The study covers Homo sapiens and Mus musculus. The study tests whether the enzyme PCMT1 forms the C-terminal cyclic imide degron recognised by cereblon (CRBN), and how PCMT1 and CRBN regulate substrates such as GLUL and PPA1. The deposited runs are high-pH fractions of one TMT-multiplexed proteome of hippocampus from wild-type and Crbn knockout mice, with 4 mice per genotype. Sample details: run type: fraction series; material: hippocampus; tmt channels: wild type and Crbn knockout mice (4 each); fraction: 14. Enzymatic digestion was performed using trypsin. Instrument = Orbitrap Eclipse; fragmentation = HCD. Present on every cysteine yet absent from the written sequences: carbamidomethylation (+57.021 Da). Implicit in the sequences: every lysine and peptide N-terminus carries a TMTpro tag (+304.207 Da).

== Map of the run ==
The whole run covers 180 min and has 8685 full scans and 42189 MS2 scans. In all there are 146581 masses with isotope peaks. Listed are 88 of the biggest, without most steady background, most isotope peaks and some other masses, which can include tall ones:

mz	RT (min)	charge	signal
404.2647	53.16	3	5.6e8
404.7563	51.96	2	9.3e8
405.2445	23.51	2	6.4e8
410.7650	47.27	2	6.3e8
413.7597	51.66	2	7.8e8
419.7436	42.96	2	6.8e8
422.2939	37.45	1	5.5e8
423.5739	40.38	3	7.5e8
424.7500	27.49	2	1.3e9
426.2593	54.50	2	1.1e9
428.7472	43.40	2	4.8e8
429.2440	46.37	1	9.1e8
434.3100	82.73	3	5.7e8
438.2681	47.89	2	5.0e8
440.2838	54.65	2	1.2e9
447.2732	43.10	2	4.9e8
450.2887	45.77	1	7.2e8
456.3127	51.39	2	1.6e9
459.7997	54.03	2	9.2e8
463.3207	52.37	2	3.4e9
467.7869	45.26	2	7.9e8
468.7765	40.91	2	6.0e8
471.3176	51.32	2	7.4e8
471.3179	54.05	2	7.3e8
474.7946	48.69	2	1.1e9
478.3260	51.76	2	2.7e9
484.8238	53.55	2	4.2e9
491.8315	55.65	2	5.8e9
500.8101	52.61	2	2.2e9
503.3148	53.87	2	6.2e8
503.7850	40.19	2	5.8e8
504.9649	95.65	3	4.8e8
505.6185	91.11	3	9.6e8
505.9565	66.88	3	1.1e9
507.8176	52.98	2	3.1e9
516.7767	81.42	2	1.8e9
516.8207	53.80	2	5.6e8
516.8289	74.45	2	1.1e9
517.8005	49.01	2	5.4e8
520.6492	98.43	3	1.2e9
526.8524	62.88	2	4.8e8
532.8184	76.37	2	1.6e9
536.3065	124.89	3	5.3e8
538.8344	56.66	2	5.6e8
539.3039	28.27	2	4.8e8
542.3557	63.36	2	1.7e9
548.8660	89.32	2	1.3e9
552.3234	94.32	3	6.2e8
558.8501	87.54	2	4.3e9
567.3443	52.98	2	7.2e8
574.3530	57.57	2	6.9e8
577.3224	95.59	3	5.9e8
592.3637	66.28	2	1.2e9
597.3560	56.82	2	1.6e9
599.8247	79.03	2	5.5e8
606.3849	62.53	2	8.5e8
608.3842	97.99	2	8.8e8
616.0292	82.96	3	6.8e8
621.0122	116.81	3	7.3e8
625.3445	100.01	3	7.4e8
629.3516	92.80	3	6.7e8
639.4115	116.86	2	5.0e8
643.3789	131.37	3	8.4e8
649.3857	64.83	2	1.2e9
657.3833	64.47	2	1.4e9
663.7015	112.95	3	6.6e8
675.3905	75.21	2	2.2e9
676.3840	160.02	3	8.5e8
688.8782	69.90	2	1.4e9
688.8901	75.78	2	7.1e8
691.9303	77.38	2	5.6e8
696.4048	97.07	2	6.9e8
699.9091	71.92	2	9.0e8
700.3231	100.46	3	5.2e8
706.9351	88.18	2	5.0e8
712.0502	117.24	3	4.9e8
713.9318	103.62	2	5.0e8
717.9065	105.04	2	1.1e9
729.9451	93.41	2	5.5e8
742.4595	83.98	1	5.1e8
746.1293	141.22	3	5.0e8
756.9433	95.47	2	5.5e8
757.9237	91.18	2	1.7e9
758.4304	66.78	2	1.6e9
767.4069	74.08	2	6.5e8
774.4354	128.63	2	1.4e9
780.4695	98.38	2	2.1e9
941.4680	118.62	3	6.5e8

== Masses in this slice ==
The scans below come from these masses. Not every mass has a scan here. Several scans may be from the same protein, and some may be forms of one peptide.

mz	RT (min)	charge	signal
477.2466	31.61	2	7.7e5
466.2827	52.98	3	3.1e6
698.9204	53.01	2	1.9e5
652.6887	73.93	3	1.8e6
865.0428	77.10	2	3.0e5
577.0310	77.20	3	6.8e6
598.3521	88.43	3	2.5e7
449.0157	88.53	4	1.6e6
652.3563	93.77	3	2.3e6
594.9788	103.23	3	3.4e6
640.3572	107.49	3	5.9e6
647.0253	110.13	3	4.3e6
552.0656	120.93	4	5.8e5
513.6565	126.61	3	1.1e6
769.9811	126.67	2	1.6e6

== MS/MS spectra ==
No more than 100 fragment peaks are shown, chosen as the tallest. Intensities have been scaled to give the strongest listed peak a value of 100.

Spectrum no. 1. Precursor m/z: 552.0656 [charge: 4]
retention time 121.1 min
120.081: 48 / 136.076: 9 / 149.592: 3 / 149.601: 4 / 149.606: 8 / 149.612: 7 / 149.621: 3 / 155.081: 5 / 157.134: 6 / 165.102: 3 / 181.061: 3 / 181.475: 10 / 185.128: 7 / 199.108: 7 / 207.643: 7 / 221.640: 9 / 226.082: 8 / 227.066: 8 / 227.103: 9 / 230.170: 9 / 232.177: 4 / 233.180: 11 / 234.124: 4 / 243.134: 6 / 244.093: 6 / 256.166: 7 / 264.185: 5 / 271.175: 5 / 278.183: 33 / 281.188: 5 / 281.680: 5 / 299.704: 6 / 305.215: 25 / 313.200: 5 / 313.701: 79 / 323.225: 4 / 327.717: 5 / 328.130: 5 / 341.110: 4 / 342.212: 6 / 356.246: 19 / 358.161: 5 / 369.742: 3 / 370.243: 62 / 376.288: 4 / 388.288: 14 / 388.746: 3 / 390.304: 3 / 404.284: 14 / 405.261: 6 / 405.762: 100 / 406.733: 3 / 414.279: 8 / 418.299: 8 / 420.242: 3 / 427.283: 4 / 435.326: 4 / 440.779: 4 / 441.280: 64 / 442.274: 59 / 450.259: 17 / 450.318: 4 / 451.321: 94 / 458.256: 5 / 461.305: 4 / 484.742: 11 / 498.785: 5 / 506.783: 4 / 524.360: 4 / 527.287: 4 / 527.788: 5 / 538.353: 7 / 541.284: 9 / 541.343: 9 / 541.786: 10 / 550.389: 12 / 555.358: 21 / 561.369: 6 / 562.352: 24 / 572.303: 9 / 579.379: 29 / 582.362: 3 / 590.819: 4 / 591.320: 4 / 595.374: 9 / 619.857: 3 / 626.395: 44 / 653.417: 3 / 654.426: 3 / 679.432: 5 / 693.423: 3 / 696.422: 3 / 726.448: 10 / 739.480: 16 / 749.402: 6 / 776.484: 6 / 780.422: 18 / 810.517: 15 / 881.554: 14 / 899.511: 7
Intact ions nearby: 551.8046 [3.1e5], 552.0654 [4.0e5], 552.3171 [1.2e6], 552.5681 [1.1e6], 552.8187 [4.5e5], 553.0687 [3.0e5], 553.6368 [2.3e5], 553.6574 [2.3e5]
Proposed peptides:
#1 VHLMNPM[+15.9949]VPGLTGSK [very likely]
Protein: Tyrosine--tRNA ligase, cytoplasmic (Yars1, Q91WQ3)
Fragment ions: y1 +K (451.321) | y2 +S (538.353) | y3 +G (595.374) | y4 +T (696.422) | y5²⁺ +L (405.261) | b1 +V (404.284) | b2 +H (541.343) | b2²⁺ (271.175) | b3 +L (654.426) | b3²⁺ (327.717) | b5 +MN (899.511) | b5²⁺ (450.259) | b6²⁺ +P (498.785) | b7²⁺ +M[+15.9949] (572.303) | a1 (376.288) | tag ion (305.215)

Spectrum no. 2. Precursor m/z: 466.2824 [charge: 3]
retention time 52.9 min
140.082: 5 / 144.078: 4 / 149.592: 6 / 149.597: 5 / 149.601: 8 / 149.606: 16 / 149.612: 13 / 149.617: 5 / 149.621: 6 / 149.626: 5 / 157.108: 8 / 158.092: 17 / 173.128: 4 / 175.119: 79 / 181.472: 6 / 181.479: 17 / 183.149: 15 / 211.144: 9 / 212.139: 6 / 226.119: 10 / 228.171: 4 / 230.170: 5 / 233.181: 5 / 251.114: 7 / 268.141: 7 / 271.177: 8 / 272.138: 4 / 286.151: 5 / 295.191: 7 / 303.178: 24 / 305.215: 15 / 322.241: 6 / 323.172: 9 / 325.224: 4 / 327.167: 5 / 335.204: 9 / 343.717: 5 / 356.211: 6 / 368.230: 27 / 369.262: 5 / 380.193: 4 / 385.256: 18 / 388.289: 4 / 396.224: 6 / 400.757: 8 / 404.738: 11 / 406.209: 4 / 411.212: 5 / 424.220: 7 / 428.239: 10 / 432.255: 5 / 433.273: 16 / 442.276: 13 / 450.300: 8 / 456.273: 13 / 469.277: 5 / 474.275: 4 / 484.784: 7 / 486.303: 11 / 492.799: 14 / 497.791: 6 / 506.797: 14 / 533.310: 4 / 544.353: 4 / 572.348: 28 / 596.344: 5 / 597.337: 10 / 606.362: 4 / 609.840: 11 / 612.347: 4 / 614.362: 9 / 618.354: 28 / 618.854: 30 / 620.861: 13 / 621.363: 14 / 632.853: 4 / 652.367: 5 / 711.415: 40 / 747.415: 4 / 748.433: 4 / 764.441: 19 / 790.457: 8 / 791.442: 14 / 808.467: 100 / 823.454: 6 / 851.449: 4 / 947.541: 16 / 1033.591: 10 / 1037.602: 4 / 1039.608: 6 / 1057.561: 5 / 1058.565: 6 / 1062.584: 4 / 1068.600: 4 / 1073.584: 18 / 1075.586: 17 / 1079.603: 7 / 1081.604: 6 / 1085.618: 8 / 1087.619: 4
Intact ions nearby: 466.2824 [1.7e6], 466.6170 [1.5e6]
Proposed peptides:
#1 QRPPQTPLR [near certain]
Protein: Constitutive coactivator of PPAR-gamma-like protein 1 (FAM120A, Q6A0A9)
Fragment ions: y1 +R (175.119) | y3 +PL (385.256) | y4 +T (486.303) | y5 +Q (614.362) | y6 +P (711.415) | y6²⁺ (356.211) | y7 +P (808.467) | y7²⁺ (404.738) | b1 +Q (433.273) | b2²⁺ +R (295.191) | b3²⁺ +P (343.717) | b5²⁺ +PQ (456.273) | b6²⁺ +T (506.797) | y1-H2O (157.108) | y1-NH3 (158.092) | y2-NH3 (271.177) | y3-NH3 (368.230) | y4-NH3 (469.277) | y5-NH3 (597.337) | y7-H2O (790.457) | y7-NH3 (791.442) | y7-NH3²⁺ (396.224) | y8-NH3 (947.541) | y8-NH3²⁺ (474.275) | b2-NH3 (572.348) | b3-NH3²⁺ (335.204) | b6-H2O²⁺ (497.791) | int PL-CO (183.149) | int PL (211.144) | int PQ (226.119) | int PPQ (323.172) | int PQT (327.167) | int PPQT (424.220) | tag ion (305.215)

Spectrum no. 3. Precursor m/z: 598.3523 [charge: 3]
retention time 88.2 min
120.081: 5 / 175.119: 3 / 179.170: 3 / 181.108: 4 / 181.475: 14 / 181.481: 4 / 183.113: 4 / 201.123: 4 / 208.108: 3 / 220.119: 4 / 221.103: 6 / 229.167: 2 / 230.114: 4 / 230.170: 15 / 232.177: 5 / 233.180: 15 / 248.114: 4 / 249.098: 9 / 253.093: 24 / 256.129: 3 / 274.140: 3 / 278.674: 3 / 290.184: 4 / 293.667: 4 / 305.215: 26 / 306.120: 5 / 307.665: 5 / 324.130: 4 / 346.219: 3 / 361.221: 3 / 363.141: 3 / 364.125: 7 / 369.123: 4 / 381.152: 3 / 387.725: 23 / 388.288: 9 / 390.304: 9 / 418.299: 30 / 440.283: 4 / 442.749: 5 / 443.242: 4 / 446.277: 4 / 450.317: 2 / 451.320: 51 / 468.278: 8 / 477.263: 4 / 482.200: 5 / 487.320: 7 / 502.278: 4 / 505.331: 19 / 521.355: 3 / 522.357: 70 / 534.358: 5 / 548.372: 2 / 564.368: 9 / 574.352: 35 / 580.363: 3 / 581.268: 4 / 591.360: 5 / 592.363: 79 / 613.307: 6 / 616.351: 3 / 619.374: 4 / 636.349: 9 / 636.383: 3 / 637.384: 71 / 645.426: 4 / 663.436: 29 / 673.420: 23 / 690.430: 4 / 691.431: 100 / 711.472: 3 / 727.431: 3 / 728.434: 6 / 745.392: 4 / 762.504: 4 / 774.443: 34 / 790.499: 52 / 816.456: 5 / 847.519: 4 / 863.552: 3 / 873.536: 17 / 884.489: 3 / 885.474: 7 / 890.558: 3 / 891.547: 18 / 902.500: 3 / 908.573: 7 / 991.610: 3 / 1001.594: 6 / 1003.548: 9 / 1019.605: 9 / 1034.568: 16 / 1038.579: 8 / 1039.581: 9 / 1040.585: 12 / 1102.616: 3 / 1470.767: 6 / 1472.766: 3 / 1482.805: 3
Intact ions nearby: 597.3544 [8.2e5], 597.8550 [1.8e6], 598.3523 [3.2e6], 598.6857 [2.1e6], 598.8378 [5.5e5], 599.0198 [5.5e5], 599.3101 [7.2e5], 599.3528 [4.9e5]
Proposed peptides:
#1 LSSVVTQHDAK [near certain]
Protein: Tyrosine--tRNA ligase, cytoplasmic (Yars1, Q91WQ3)
Fragment ions: y1 +K (451.320) | y2 +A (522.357) | y3 +D (637.384) | y4 +H (774.443) | y4²⁺ (387.725) | y5 +Q (902.500) | y6 +T (1003.548) | y6²⁺ (502.278) | y7 +V (1102.616) | b1 +L (418.299) | b2 +S (505.331) | b3 +S (592.363) | b4 +V (691.431) | b5 +V (790.499) | b6 +T (891.547) | b7 +Q (1019.605) | b9²⁺ +HD (636.349) | y3-H2O (619.374) | y5-H2O (884.489) | y5-NH3 (885.474) | y5-H2O²⁺ (442.749) | y5-NH3²⁺ (443.242) | b2-H2O (487.320) | b3-H2O (574.352) | b4-H2O (673.420) | b6-H2O (873.536) | b7-H2O (1001.594) | a1 (390.304) | a3 (564.368) | a4 (663.436) | a5 (762.504) | a6 (863.552) | a7 (991.610) | int VT-H2O (183.113) | int VT (201.123) | int TQ (230.114) | int HD (253.093) | int SSV-H2O (256.129) | int SSV (274.140) | int HDA (324.130) | int QHD (381.152) | int TQHD (482.200) | tag ion (305.215)

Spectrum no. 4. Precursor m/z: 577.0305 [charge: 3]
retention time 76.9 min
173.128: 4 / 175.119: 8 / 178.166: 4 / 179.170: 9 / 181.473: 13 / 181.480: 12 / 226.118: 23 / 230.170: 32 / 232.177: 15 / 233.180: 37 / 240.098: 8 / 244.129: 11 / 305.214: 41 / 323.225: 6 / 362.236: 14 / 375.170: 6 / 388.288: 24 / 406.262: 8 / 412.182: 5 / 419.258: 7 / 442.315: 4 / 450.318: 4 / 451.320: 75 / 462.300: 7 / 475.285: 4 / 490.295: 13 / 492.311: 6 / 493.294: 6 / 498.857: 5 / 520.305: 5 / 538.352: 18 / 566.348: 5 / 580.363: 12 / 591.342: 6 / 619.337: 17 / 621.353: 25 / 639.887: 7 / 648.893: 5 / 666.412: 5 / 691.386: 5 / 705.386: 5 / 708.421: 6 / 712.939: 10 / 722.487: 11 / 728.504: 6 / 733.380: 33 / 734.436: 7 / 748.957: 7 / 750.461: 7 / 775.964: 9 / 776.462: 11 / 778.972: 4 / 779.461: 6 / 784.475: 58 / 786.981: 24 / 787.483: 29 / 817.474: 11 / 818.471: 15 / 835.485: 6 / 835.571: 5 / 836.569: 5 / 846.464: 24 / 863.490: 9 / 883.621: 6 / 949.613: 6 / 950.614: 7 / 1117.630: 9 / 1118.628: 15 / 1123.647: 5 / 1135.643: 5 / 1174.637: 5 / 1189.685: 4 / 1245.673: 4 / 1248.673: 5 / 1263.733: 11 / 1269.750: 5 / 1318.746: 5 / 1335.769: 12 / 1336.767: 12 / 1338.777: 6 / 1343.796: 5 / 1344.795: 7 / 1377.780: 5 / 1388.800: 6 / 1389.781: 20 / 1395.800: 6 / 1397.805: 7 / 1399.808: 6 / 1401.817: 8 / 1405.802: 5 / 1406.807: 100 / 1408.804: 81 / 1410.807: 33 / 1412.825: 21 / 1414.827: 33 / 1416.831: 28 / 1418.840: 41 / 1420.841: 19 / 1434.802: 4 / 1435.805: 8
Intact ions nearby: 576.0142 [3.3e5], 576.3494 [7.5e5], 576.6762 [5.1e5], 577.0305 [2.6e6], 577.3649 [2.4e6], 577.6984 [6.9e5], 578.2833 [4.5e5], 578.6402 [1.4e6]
Proposed peptides:
#1 GQENLKK [near certain]
Protein: Striatin (Strn, O55106) (or a close relative)
Fragment ions: y1 +K (451.320) | y2 +K (883.621) | y2²⁺ (442.315) | y3²⁺ +L (498.857) | b1 +G (362.236) | b2 +Q (490.295) | b3 +E (619.337) | b4 +N (733.380) | b5 +L (846.464) | b6²⁺ +K (639.887) | a2 (462.300) | a3 (591.342) | a4 (705.386) | a5 (818.471) | tag ion (305.214)

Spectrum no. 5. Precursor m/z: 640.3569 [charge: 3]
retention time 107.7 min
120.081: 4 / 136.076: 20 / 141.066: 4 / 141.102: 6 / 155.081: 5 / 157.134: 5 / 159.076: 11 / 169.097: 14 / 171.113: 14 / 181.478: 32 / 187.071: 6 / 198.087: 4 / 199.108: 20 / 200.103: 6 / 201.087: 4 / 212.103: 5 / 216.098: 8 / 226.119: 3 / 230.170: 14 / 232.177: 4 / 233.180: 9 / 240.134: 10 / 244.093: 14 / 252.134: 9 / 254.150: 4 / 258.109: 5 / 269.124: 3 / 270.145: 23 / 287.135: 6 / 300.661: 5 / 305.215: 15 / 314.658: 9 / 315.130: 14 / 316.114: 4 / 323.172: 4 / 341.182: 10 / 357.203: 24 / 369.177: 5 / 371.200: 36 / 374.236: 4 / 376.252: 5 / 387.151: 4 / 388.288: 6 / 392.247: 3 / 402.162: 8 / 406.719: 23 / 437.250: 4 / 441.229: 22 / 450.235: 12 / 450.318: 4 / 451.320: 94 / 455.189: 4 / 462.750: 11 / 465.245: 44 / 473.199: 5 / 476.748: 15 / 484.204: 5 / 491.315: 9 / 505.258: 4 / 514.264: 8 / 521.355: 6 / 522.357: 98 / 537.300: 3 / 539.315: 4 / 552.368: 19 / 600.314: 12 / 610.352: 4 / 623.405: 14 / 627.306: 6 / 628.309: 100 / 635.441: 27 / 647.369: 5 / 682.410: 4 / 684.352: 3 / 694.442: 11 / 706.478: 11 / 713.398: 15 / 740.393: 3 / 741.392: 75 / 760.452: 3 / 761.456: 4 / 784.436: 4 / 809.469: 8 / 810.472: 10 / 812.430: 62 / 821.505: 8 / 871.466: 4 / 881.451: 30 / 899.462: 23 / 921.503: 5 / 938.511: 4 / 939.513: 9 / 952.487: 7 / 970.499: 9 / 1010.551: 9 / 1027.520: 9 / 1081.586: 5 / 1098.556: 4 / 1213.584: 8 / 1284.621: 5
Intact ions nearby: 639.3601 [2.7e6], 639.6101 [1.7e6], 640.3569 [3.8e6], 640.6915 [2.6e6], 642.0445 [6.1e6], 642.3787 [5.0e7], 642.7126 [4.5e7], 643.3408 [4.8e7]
Proposed peptides:
#1 CYIASAGADALAK [near certain]
Protein: Striatin (Strn, O55106)
Fragment ions: y1 +K (451.320) | y2 +A (522.357) | y3 +L (635.441) | y4 +A (706.478) | y5 +D (821.505) | b1 +C (465.245) | b2 +Y (628.309) | b3 +I (741.392) | b4 +A (812.430) | b5 +S (899.462) | b6 +A (970.499) | b7 +G (1027.520) | b8 +A (1098.556) | b9 +D (1213.584) | b10 +A (1284.621) | b5-H2O (881.451) | b6-H2O (952.487) | a1 (437.250) | a2 (600.314) | a3 (713.398) | a4 (784.436) | a5 (871.466) | int AS-H2O (141.066) | int AS (159.076) | int AD (187.071) | int SAG-H2O (198.087) | int AGA (200.103) | int SAG (216.098) | int GAD (244.093) | int ADA (258.109) | int ASAG (287.135) | int AGAD (315.130) | imm. Y (136.076) | tag ion (305.215)

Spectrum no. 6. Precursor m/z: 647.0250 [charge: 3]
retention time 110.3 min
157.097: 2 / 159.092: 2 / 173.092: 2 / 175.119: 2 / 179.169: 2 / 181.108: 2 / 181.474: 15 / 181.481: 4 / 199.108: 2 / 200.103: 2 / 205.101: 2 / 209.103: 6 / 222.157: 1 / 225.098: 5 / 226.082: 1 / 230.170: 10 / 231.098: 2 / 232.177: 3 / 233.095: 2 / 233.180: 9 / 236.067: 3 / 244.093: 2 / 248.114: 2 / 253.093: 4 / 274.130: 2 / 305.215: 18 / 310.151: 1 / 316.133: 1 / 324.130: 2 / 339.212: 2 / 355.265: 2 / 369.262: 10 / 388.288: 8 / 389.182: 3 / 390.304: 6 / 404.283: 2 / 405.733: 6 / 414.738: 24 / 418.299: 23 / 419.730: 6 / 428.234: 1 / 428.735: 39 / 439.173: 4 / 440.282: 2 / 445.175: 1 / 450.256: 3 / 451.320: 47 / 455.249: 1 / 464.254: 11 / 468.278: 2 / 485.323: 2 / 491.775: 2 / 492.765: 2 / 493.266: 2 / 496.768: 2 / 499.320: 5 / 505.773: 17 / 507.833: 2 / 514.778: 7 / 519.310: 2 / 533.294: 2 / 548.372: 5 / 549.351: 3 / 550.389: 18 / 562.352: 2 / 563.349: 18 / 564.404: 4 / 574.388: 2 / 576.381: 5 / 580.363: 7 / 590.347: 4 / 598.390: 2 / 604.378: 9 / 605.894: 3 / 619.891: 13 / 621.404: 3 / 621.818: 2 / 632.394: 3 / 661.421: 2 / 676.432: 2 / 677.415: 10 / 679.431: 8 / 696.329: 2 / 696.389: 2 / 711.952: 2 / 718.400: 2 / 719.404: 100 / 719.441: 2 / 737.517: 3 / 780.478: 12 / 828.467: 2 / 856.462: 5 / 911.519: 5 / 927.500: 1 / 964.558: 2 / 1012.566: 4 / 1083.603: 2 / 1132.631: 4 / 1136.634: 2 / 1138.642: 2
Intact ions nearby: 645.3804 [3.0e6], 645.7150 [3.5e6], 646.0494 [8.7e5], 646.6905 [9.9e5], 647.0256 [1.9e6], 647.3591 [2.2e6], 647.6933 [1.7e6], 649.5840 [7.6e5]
Proposed peptides:
#1 LWDHATMTEVK [near certain]
Protein: Serine-threonine kinase receptor-associated protein (Strap, Q9Z1Z2)
Fragment ions: y1 +K (451.320) | y2 +V (550.389) | y3 +E (679.431) | y4 +T (780.478) | y5 +M (911.519) | y6 +T (1012.566) | y7 +A (1083.603) | b1 +L (418.299) | b2 +W (604.378) | b3 +D (719.404) | b4 +H (856.462) | b4²⁺ (428.735) | b5 +A (927.500) | b5²⁺ (464.254) | b6²⁺ +T (514.778) | y3-H2O (661.421) | y7-H2O²⁺ (533.294) | b4-H2O²⁺ (419.730) | b5-H2O²⁺ (455.249) | b6-H2O²⁺ (505.773) | b8-H2O²⁺ (621.818) | a1 (390.304) | a2 (576.381) | a4 (828.467) | int AT (173.092) | int HA-CO (181.108) | int TM-CO (205.101) | int HA (209.103) | int DH-CO (225.098) | int TE (231.098) | int TM (233.095) | int DH (253.093) | int HAT (310.151) | int DHA (324.130) | int WDH (439.173) | imm. W (159.092) | tag ion (305.215)

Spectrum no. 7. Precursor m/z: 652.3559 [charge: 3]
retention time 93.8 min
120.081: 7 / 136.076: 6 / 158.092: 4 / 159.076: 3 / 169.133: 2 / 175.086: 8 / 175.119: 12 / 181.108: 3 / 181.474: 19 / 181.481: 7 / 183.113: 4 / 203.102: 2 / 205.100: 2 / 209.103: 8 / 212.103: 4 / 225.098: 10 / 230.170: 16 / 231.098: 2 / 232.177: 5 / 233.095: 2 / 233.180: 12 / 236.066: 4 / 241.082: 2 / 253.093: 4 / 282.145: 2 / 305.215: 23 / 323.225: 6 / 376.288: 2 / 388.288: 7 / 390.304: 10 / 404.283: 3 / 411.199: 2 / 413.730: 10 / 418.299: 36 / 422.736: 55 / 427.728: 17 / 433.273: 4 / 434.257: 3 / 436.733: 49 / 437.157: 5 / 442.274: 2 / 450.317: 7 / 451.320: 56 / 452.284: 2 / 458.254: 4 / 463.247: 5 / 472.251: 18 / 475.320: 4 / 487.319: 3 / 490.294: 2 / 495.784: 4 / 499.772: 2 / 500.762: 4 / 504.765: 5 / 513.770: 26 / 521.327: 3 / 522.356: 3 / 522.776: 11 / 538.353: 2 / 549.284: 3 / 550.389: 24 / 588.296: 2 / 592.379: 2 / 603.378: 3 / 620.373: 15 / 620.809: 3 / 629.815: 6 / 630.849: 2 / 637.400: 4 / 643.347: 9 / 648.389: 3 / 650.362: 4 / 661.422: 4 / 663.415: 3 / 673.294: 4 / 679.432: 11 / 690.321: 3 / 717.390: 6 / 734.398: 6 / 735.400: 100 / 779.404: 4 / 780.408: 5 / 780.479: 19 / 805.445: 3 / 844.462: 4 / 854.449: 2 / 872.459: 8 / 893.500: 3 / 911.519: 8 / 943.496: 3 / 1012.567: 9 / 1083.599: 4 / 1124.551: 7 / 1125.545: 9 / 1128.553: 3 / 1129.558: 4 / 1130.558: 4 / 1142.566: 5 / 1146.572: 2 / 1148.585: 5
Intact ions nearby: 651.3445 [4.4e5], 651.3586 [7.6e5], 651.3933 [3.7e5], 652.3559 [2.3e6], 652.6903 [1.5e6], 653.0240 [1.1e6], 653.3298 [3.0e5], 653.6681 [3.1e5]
Compared with scan 6, this peptide measures about 15.99 Da heavier. The peaks in common include scan 6's b1, y1, y2, y3, y4, y5, y6 and y7. Shifted by that mass, divided by the ion's charge: that scan's b2 to 620.373, b3 to 735.400, b4 to 872.459, b4²⁺ to 436.733, b5 to 943.496.
Proposed peptides:
#1 LW[+15.9949]DHATMTEVK [very likely]
Protein: Serine-threonine kinase receptor-associated protein (Strap, Q9Z1Z2)
Fragment ions: y1 +K (451.320) | y2 +V (550.389) | y3 +E (679.432) | y4 +T (780.479) | y5 +M (911.519) | y6 +T (1012.567) | y7 +A (1083.599) | b1 +L (418.299) | b2 +W[+15.9949] (620.373) | b3 +D (735.400) | b4 +H (872.459) | b4²⁺ (436.733) | b5 +A (943.496) | b5²⁺ (472.251) | b6²⁺ +T (522.776) | b7²⁺ +M (588.296) | y3-H2O (661.422) | y5-H2O (893.500) | b3-H2O (717.390) | b4-H2O (854.449) | b4-H2O²⁺ (427.728) | b5-H2O²⁺ (463.247) | b6-H2O²⁺ (513.770) | b8-H2O²⁺ (629.815) | a1 (390.304) | a2 (592.379) | a4 (844.462) | int HA-CO (181.108) | int TE-CO (203.102) | int TM-CO (205.100) | int HA (209.103) | int DH-CO (225.098) | int TE (231.098) | int TM (233.095) | int DH (253.093) | tag ion (305.215)

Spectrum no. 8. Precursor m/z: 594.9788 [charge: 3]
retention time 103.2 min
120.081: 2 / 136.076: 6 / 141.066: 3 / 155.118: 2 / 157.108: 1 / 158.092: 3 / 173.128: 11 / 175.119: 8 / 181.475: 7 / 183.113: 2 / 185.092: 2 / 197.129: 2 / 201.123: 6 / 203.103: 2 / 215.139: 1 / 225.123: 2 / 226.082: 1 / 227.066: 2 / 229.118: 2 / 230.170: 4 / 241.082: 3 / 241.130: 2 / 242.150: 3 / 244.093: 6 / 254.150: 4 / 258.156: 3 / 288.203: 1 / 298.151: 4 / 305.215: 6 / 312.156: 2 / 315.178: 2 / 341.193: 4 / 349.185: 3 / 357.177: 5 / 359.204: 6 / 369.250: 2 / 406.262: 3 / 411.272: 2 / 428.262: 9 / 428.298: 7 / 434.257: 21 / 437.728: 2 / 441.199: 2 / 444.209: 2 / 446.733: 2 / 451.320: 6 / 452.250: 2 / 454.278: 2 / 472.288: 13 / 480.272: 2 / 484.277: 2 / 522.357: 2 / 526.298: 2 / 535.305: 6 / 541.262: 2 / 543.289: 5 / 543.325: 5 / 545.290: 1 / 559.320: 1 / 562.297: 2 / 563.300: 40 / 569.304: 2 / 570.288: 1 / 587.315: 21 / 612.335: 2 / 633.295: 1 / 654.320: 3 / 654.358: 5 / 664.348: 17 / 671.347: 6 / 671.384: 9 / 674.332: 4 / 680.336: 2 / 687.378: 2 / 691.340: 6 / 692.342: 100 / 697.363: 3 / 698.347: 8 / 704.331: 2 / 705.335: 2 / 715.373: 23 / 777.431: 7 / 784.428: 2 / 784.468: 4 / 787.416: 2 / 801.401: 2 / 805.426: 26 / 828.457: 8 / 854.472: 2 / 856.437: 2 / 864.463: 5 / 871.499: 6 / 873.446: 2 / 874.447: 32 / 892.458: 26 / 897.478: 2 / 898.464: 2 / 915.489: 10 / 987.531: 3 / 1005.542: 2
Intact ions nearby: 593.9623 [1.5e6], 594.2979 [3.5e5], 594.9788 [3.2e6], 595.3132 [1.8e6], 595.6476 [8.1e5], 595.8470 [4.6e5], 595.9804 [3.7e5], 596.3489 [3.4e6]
Proposed peptides: no reliable match

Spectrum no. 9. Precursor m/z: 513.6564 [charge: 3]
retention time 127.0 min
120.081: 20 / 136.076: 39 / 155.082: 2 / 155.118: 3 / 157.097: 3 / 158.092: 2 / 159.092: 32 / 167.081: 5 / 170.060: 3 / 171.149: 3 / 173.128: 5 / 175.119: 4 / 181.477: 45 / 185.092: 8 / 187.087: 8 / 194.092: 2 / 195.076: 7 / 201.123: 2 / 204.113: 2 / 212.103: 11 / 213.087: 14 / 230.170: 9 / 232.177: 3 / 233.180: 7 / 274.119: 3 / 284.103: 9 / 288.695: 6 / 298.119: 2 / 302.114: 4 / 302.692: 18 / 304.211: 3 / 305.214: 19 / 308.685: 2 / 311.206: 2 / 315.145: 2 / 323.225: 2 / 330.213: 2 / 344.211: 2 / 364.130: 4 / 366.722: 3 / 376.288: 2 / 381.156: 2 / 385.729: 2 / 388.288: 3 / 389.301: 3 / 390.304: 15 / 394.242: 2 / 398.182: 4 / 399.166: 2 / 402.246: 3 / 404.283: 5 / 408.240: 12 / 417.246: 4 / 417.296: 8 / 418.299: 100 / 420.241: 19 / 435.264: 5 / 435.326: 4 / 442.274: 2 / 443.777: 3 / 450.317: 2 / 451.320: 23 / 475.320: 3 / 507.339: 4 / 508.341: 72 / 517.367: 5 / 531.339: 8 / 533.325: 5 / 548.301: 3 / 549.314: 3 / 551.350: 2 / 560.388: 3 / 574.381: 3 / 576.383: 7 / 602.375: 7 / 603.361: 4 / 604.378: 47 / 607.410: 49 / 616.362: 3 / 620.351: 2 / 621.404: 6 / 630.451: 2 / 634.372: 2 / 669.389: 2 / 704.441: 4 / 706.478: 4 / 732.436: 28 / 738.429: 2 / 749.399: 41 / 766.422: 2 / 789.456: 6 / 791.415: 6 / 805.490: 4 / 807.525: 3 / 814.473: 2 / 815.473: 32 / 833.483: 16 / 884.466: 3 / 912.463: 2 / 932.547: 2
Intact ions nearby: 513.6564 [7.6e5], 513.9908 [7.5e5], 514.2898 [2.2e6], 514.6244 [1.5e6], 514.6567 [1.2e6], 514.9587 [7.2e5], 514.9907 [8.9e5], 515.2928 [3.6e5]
Proposed peptides:
#1 LWQTVVGK [near certain]
Protein: Serine-threonine kinase receptor-associated protein (Strap, Q9Z1Z2)
Fragment ions: y1 +K (451.320) | y2 +G (508.341) | y3 +V (607.410) | y3²⁺ (304.211) | y4 +V (706.478) | y5 +T (807.525) | b1 +L (418.299) | b2 +W (604.378) | b3 +Q (732.436) | b4 +T (833.483) | b5 +V (932.547) | b4-H2O (815.473) | a1 (390.304) | a2 (576.383) | a3 (704.441) | a4 (805.490) | int VG (157.097) | int TV-CO (173.128) | int TV (201.123) | int WQ (315.145) | imm. W (159.092) | tag ion (305.214)
Probable second peptide in the scan: LNAFGNAFLNR/3 at m/z 514.29, with y1 (175.119) | y3 (402.246) | y4 (549.314) | y5 (620.351) | y7 (791.415)

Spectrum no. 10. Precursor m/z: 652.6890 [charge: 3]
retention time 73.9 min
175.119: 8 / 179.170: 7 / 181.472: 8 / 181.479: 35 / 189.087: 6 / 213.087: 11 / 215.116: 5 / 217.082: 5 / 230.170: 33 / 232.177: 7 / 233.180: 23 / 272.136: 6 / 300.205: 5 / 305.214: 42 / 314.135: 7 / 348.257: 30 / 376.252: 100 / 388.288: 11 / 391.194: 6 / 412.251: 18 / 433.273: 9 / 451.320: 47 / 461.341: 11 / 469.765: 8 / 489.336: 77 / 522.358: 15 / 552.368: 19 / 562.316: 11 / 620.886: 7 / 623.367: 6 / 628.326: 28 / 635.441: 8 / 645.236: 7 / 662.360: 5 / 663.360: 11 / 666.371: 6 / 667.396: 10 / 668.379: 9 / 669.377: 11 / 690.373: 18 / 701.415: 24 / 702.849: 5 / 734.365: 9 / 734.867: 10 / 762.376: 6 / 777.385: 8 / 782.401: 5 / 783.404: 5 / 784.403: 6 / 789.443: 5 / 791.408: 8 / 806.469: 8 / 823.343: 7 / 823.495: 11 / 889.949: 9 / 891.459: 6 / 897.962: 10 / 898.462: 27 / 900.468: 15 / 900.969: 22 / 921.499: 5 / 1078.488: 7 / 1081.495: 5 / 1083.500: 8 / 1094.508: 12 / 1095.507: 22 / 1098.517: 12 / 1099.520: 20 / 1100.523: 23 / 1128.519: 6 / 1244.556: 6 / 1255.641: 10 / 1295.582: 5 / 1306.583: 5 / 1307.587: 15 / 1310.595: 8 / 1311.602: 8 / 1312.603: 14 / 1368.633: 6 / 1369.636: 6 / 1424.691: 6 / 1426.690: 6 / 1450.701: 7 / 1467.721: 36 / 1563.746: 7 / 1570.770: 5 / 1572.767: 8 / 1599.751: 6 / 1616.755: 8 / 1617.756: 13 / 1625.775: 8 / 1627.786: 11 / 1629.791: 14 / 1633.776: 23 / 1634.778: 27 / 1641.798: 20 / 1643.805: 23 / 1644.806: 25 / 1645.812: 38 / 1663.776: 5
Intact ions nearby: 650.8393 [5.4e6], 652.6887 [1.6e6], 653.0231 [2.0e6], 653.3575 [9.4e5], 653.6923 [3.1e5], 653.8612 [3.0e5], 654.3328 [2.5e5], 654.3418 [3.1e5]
Proposed peptides:
#1 ALPDTSEDRDTK [near certain]
Protein: Striatin (Strn, O55106)
Fragment ions: y1 +K (451.320) | y2 +T (552.368) | y3 +D (667.396) | y4 +R (823.495) | y4²⁺ (412.251) | y5²⁺ +D (469.765) | y8 +TSE (1255.641) | y8²⁺ (628.326) | y10 +PD (1467.721) | y10²⁺ (734.365) | b1 +A (376.252) | b2 +L (489.336) | b4 +PD (701.415) | b10²⁺ (702.849) | y4-NH3 (806.469) | y5-NH3 (921.499) | y10-NH3 (1450.701) | y11-NH3²⁺ (782.401) | a1 (348.257) | a2 (461.341) | int PDT (314.135) | int PDTSED (645.236) | tag ion (305.214) | y10²⁺+i (734.867)

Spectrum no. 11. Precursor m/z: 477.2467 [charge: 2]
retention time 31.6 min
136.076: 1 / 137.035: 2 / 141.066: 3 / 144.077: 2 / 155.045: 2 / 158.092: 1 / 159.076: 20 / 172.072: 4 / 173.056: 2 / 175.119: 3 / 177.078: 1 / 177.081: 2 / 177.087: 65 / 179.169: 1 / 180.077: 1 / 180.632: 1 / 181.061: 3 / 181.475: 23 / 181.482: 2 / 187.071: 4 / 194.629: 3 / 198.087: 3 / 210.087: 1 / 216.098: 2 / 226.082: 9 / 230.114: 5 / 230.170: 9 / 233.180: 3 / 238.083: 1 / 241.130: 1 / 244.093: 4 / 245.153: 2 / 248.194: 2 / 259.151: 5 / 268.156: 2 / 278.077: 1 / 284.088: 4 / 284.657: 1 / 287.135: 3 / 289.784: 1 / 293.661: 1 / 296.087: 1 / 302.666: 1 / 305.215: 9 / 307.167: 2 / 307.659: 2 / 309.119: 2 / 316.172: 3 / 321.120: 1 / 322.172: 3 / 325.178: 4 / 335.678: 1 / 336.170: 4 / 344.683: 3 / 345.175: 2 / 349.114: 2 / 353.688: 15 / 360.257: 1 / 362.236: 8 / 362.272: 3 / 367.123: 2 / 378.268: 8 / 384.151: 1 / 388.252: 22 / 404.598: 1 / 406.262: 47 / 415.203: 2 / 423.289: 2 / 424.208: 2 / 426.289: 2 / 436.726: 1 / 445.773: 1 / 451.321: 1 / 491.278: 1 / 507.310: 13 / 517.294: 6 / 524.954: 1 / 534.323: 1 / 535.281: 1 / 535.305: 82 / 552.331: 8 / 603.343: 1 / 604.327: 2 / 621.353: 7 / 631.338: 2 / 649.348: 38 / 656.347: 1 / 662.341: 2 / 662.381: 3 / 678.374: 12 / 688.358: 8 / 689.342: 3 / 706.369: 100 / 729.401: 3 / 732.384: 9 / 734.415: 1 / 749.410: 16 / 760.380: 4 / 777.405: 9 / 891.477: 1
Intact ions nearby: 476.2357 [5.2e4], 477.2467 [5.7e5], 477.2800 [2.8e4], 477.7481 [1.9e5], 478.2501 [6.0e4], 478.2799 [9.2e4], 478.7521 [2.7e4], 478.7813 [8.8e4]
Proposed peptides:
#1 TENGASA [very likely]
Protein: Ptms protein (Ptms, Q66JR8)
Fragment ions: y2 +SA (177.087) | b1 +T (406.262) | b2 +E (535.305) | b3 +N (649.348) | b4 +G (706.369) | b5 +A (777.405) | y2-H2O (159.076) | y3-H2O (230.114) | y4-H2O (287.135) | b2-H2O (517.294) | b3-H2O (631.338) | b4-H2O (688.358) | b4-NH3 (689.342) | b5-NH3 (760.380) | a1 (378.268) | a2 (507.310) | a3 (621.353) | a4 (678.374) | a5 (749.410) | int NG-CO (144.077) | int NG (172.072) | int GAS-H2O (198.087) | int GAS (216.098) | int EN-H2O (226.082) | int EN (244.093) | tag ion (305.215)

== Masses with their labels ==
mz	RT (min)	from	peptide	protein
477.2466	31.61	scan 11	TENGASA	Ptms
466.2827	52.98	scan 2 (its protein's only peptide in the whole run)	QRPPQTPLR	FAM120A (rests on one peptide)
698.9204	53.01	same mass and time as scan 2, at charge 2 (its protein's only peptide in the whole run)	QRPPQTPLR	FAM120A (rests on one peptide)
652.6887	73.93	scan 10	ALPDTSEDRDTK	Strn
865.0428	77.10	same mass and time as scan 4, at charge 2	GQENLKK	Strn (or a close relative)
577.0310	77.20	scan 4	GQENLKK	Strn (or a close relative)
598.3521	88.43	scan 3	LSSVVTQHDAK	Yars1
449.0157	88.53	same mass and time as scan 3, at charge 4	LSSVVTQHDAK	Yars1
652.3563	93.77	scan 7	LW[+15.9949]DHATMTEVK	Strap
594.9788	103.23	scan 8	unknown	-
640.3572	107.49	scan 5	CYIASAGADALAK	Strn
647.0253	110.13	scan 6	LWDHATMTEVK	Strap
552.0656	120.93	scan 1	VHLMNPM[+15.9949]VPGLTGSK	Yars1
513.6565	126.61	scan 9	LWQTVVGK	Strap
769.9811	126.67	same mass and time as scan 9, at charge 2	LWQTVVGK	Strap

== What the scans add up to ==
- Scans 1 and 3: 2 peptides of Tyrosine--tRNA ligase, cytoplasmic (Yars1, Q91WQ3). These scans cover residues 136-146 and 208-222 of its 528 residues.
- Scans 4, 5 and 10: 3 peptides of Striatin (Strn, O55106). These scans cover residues 90-96, 271-282 and 765-777 of its 780 residues. 1 of the peptides could also come from a close relative.
- Scans 6, 7 and 9: 2 peptides of Serine-threonine kinase receptor-associated protein (Strap, Q9Z1Z2). These scans cover residues 168-178 and 291-298 of its 350 residues.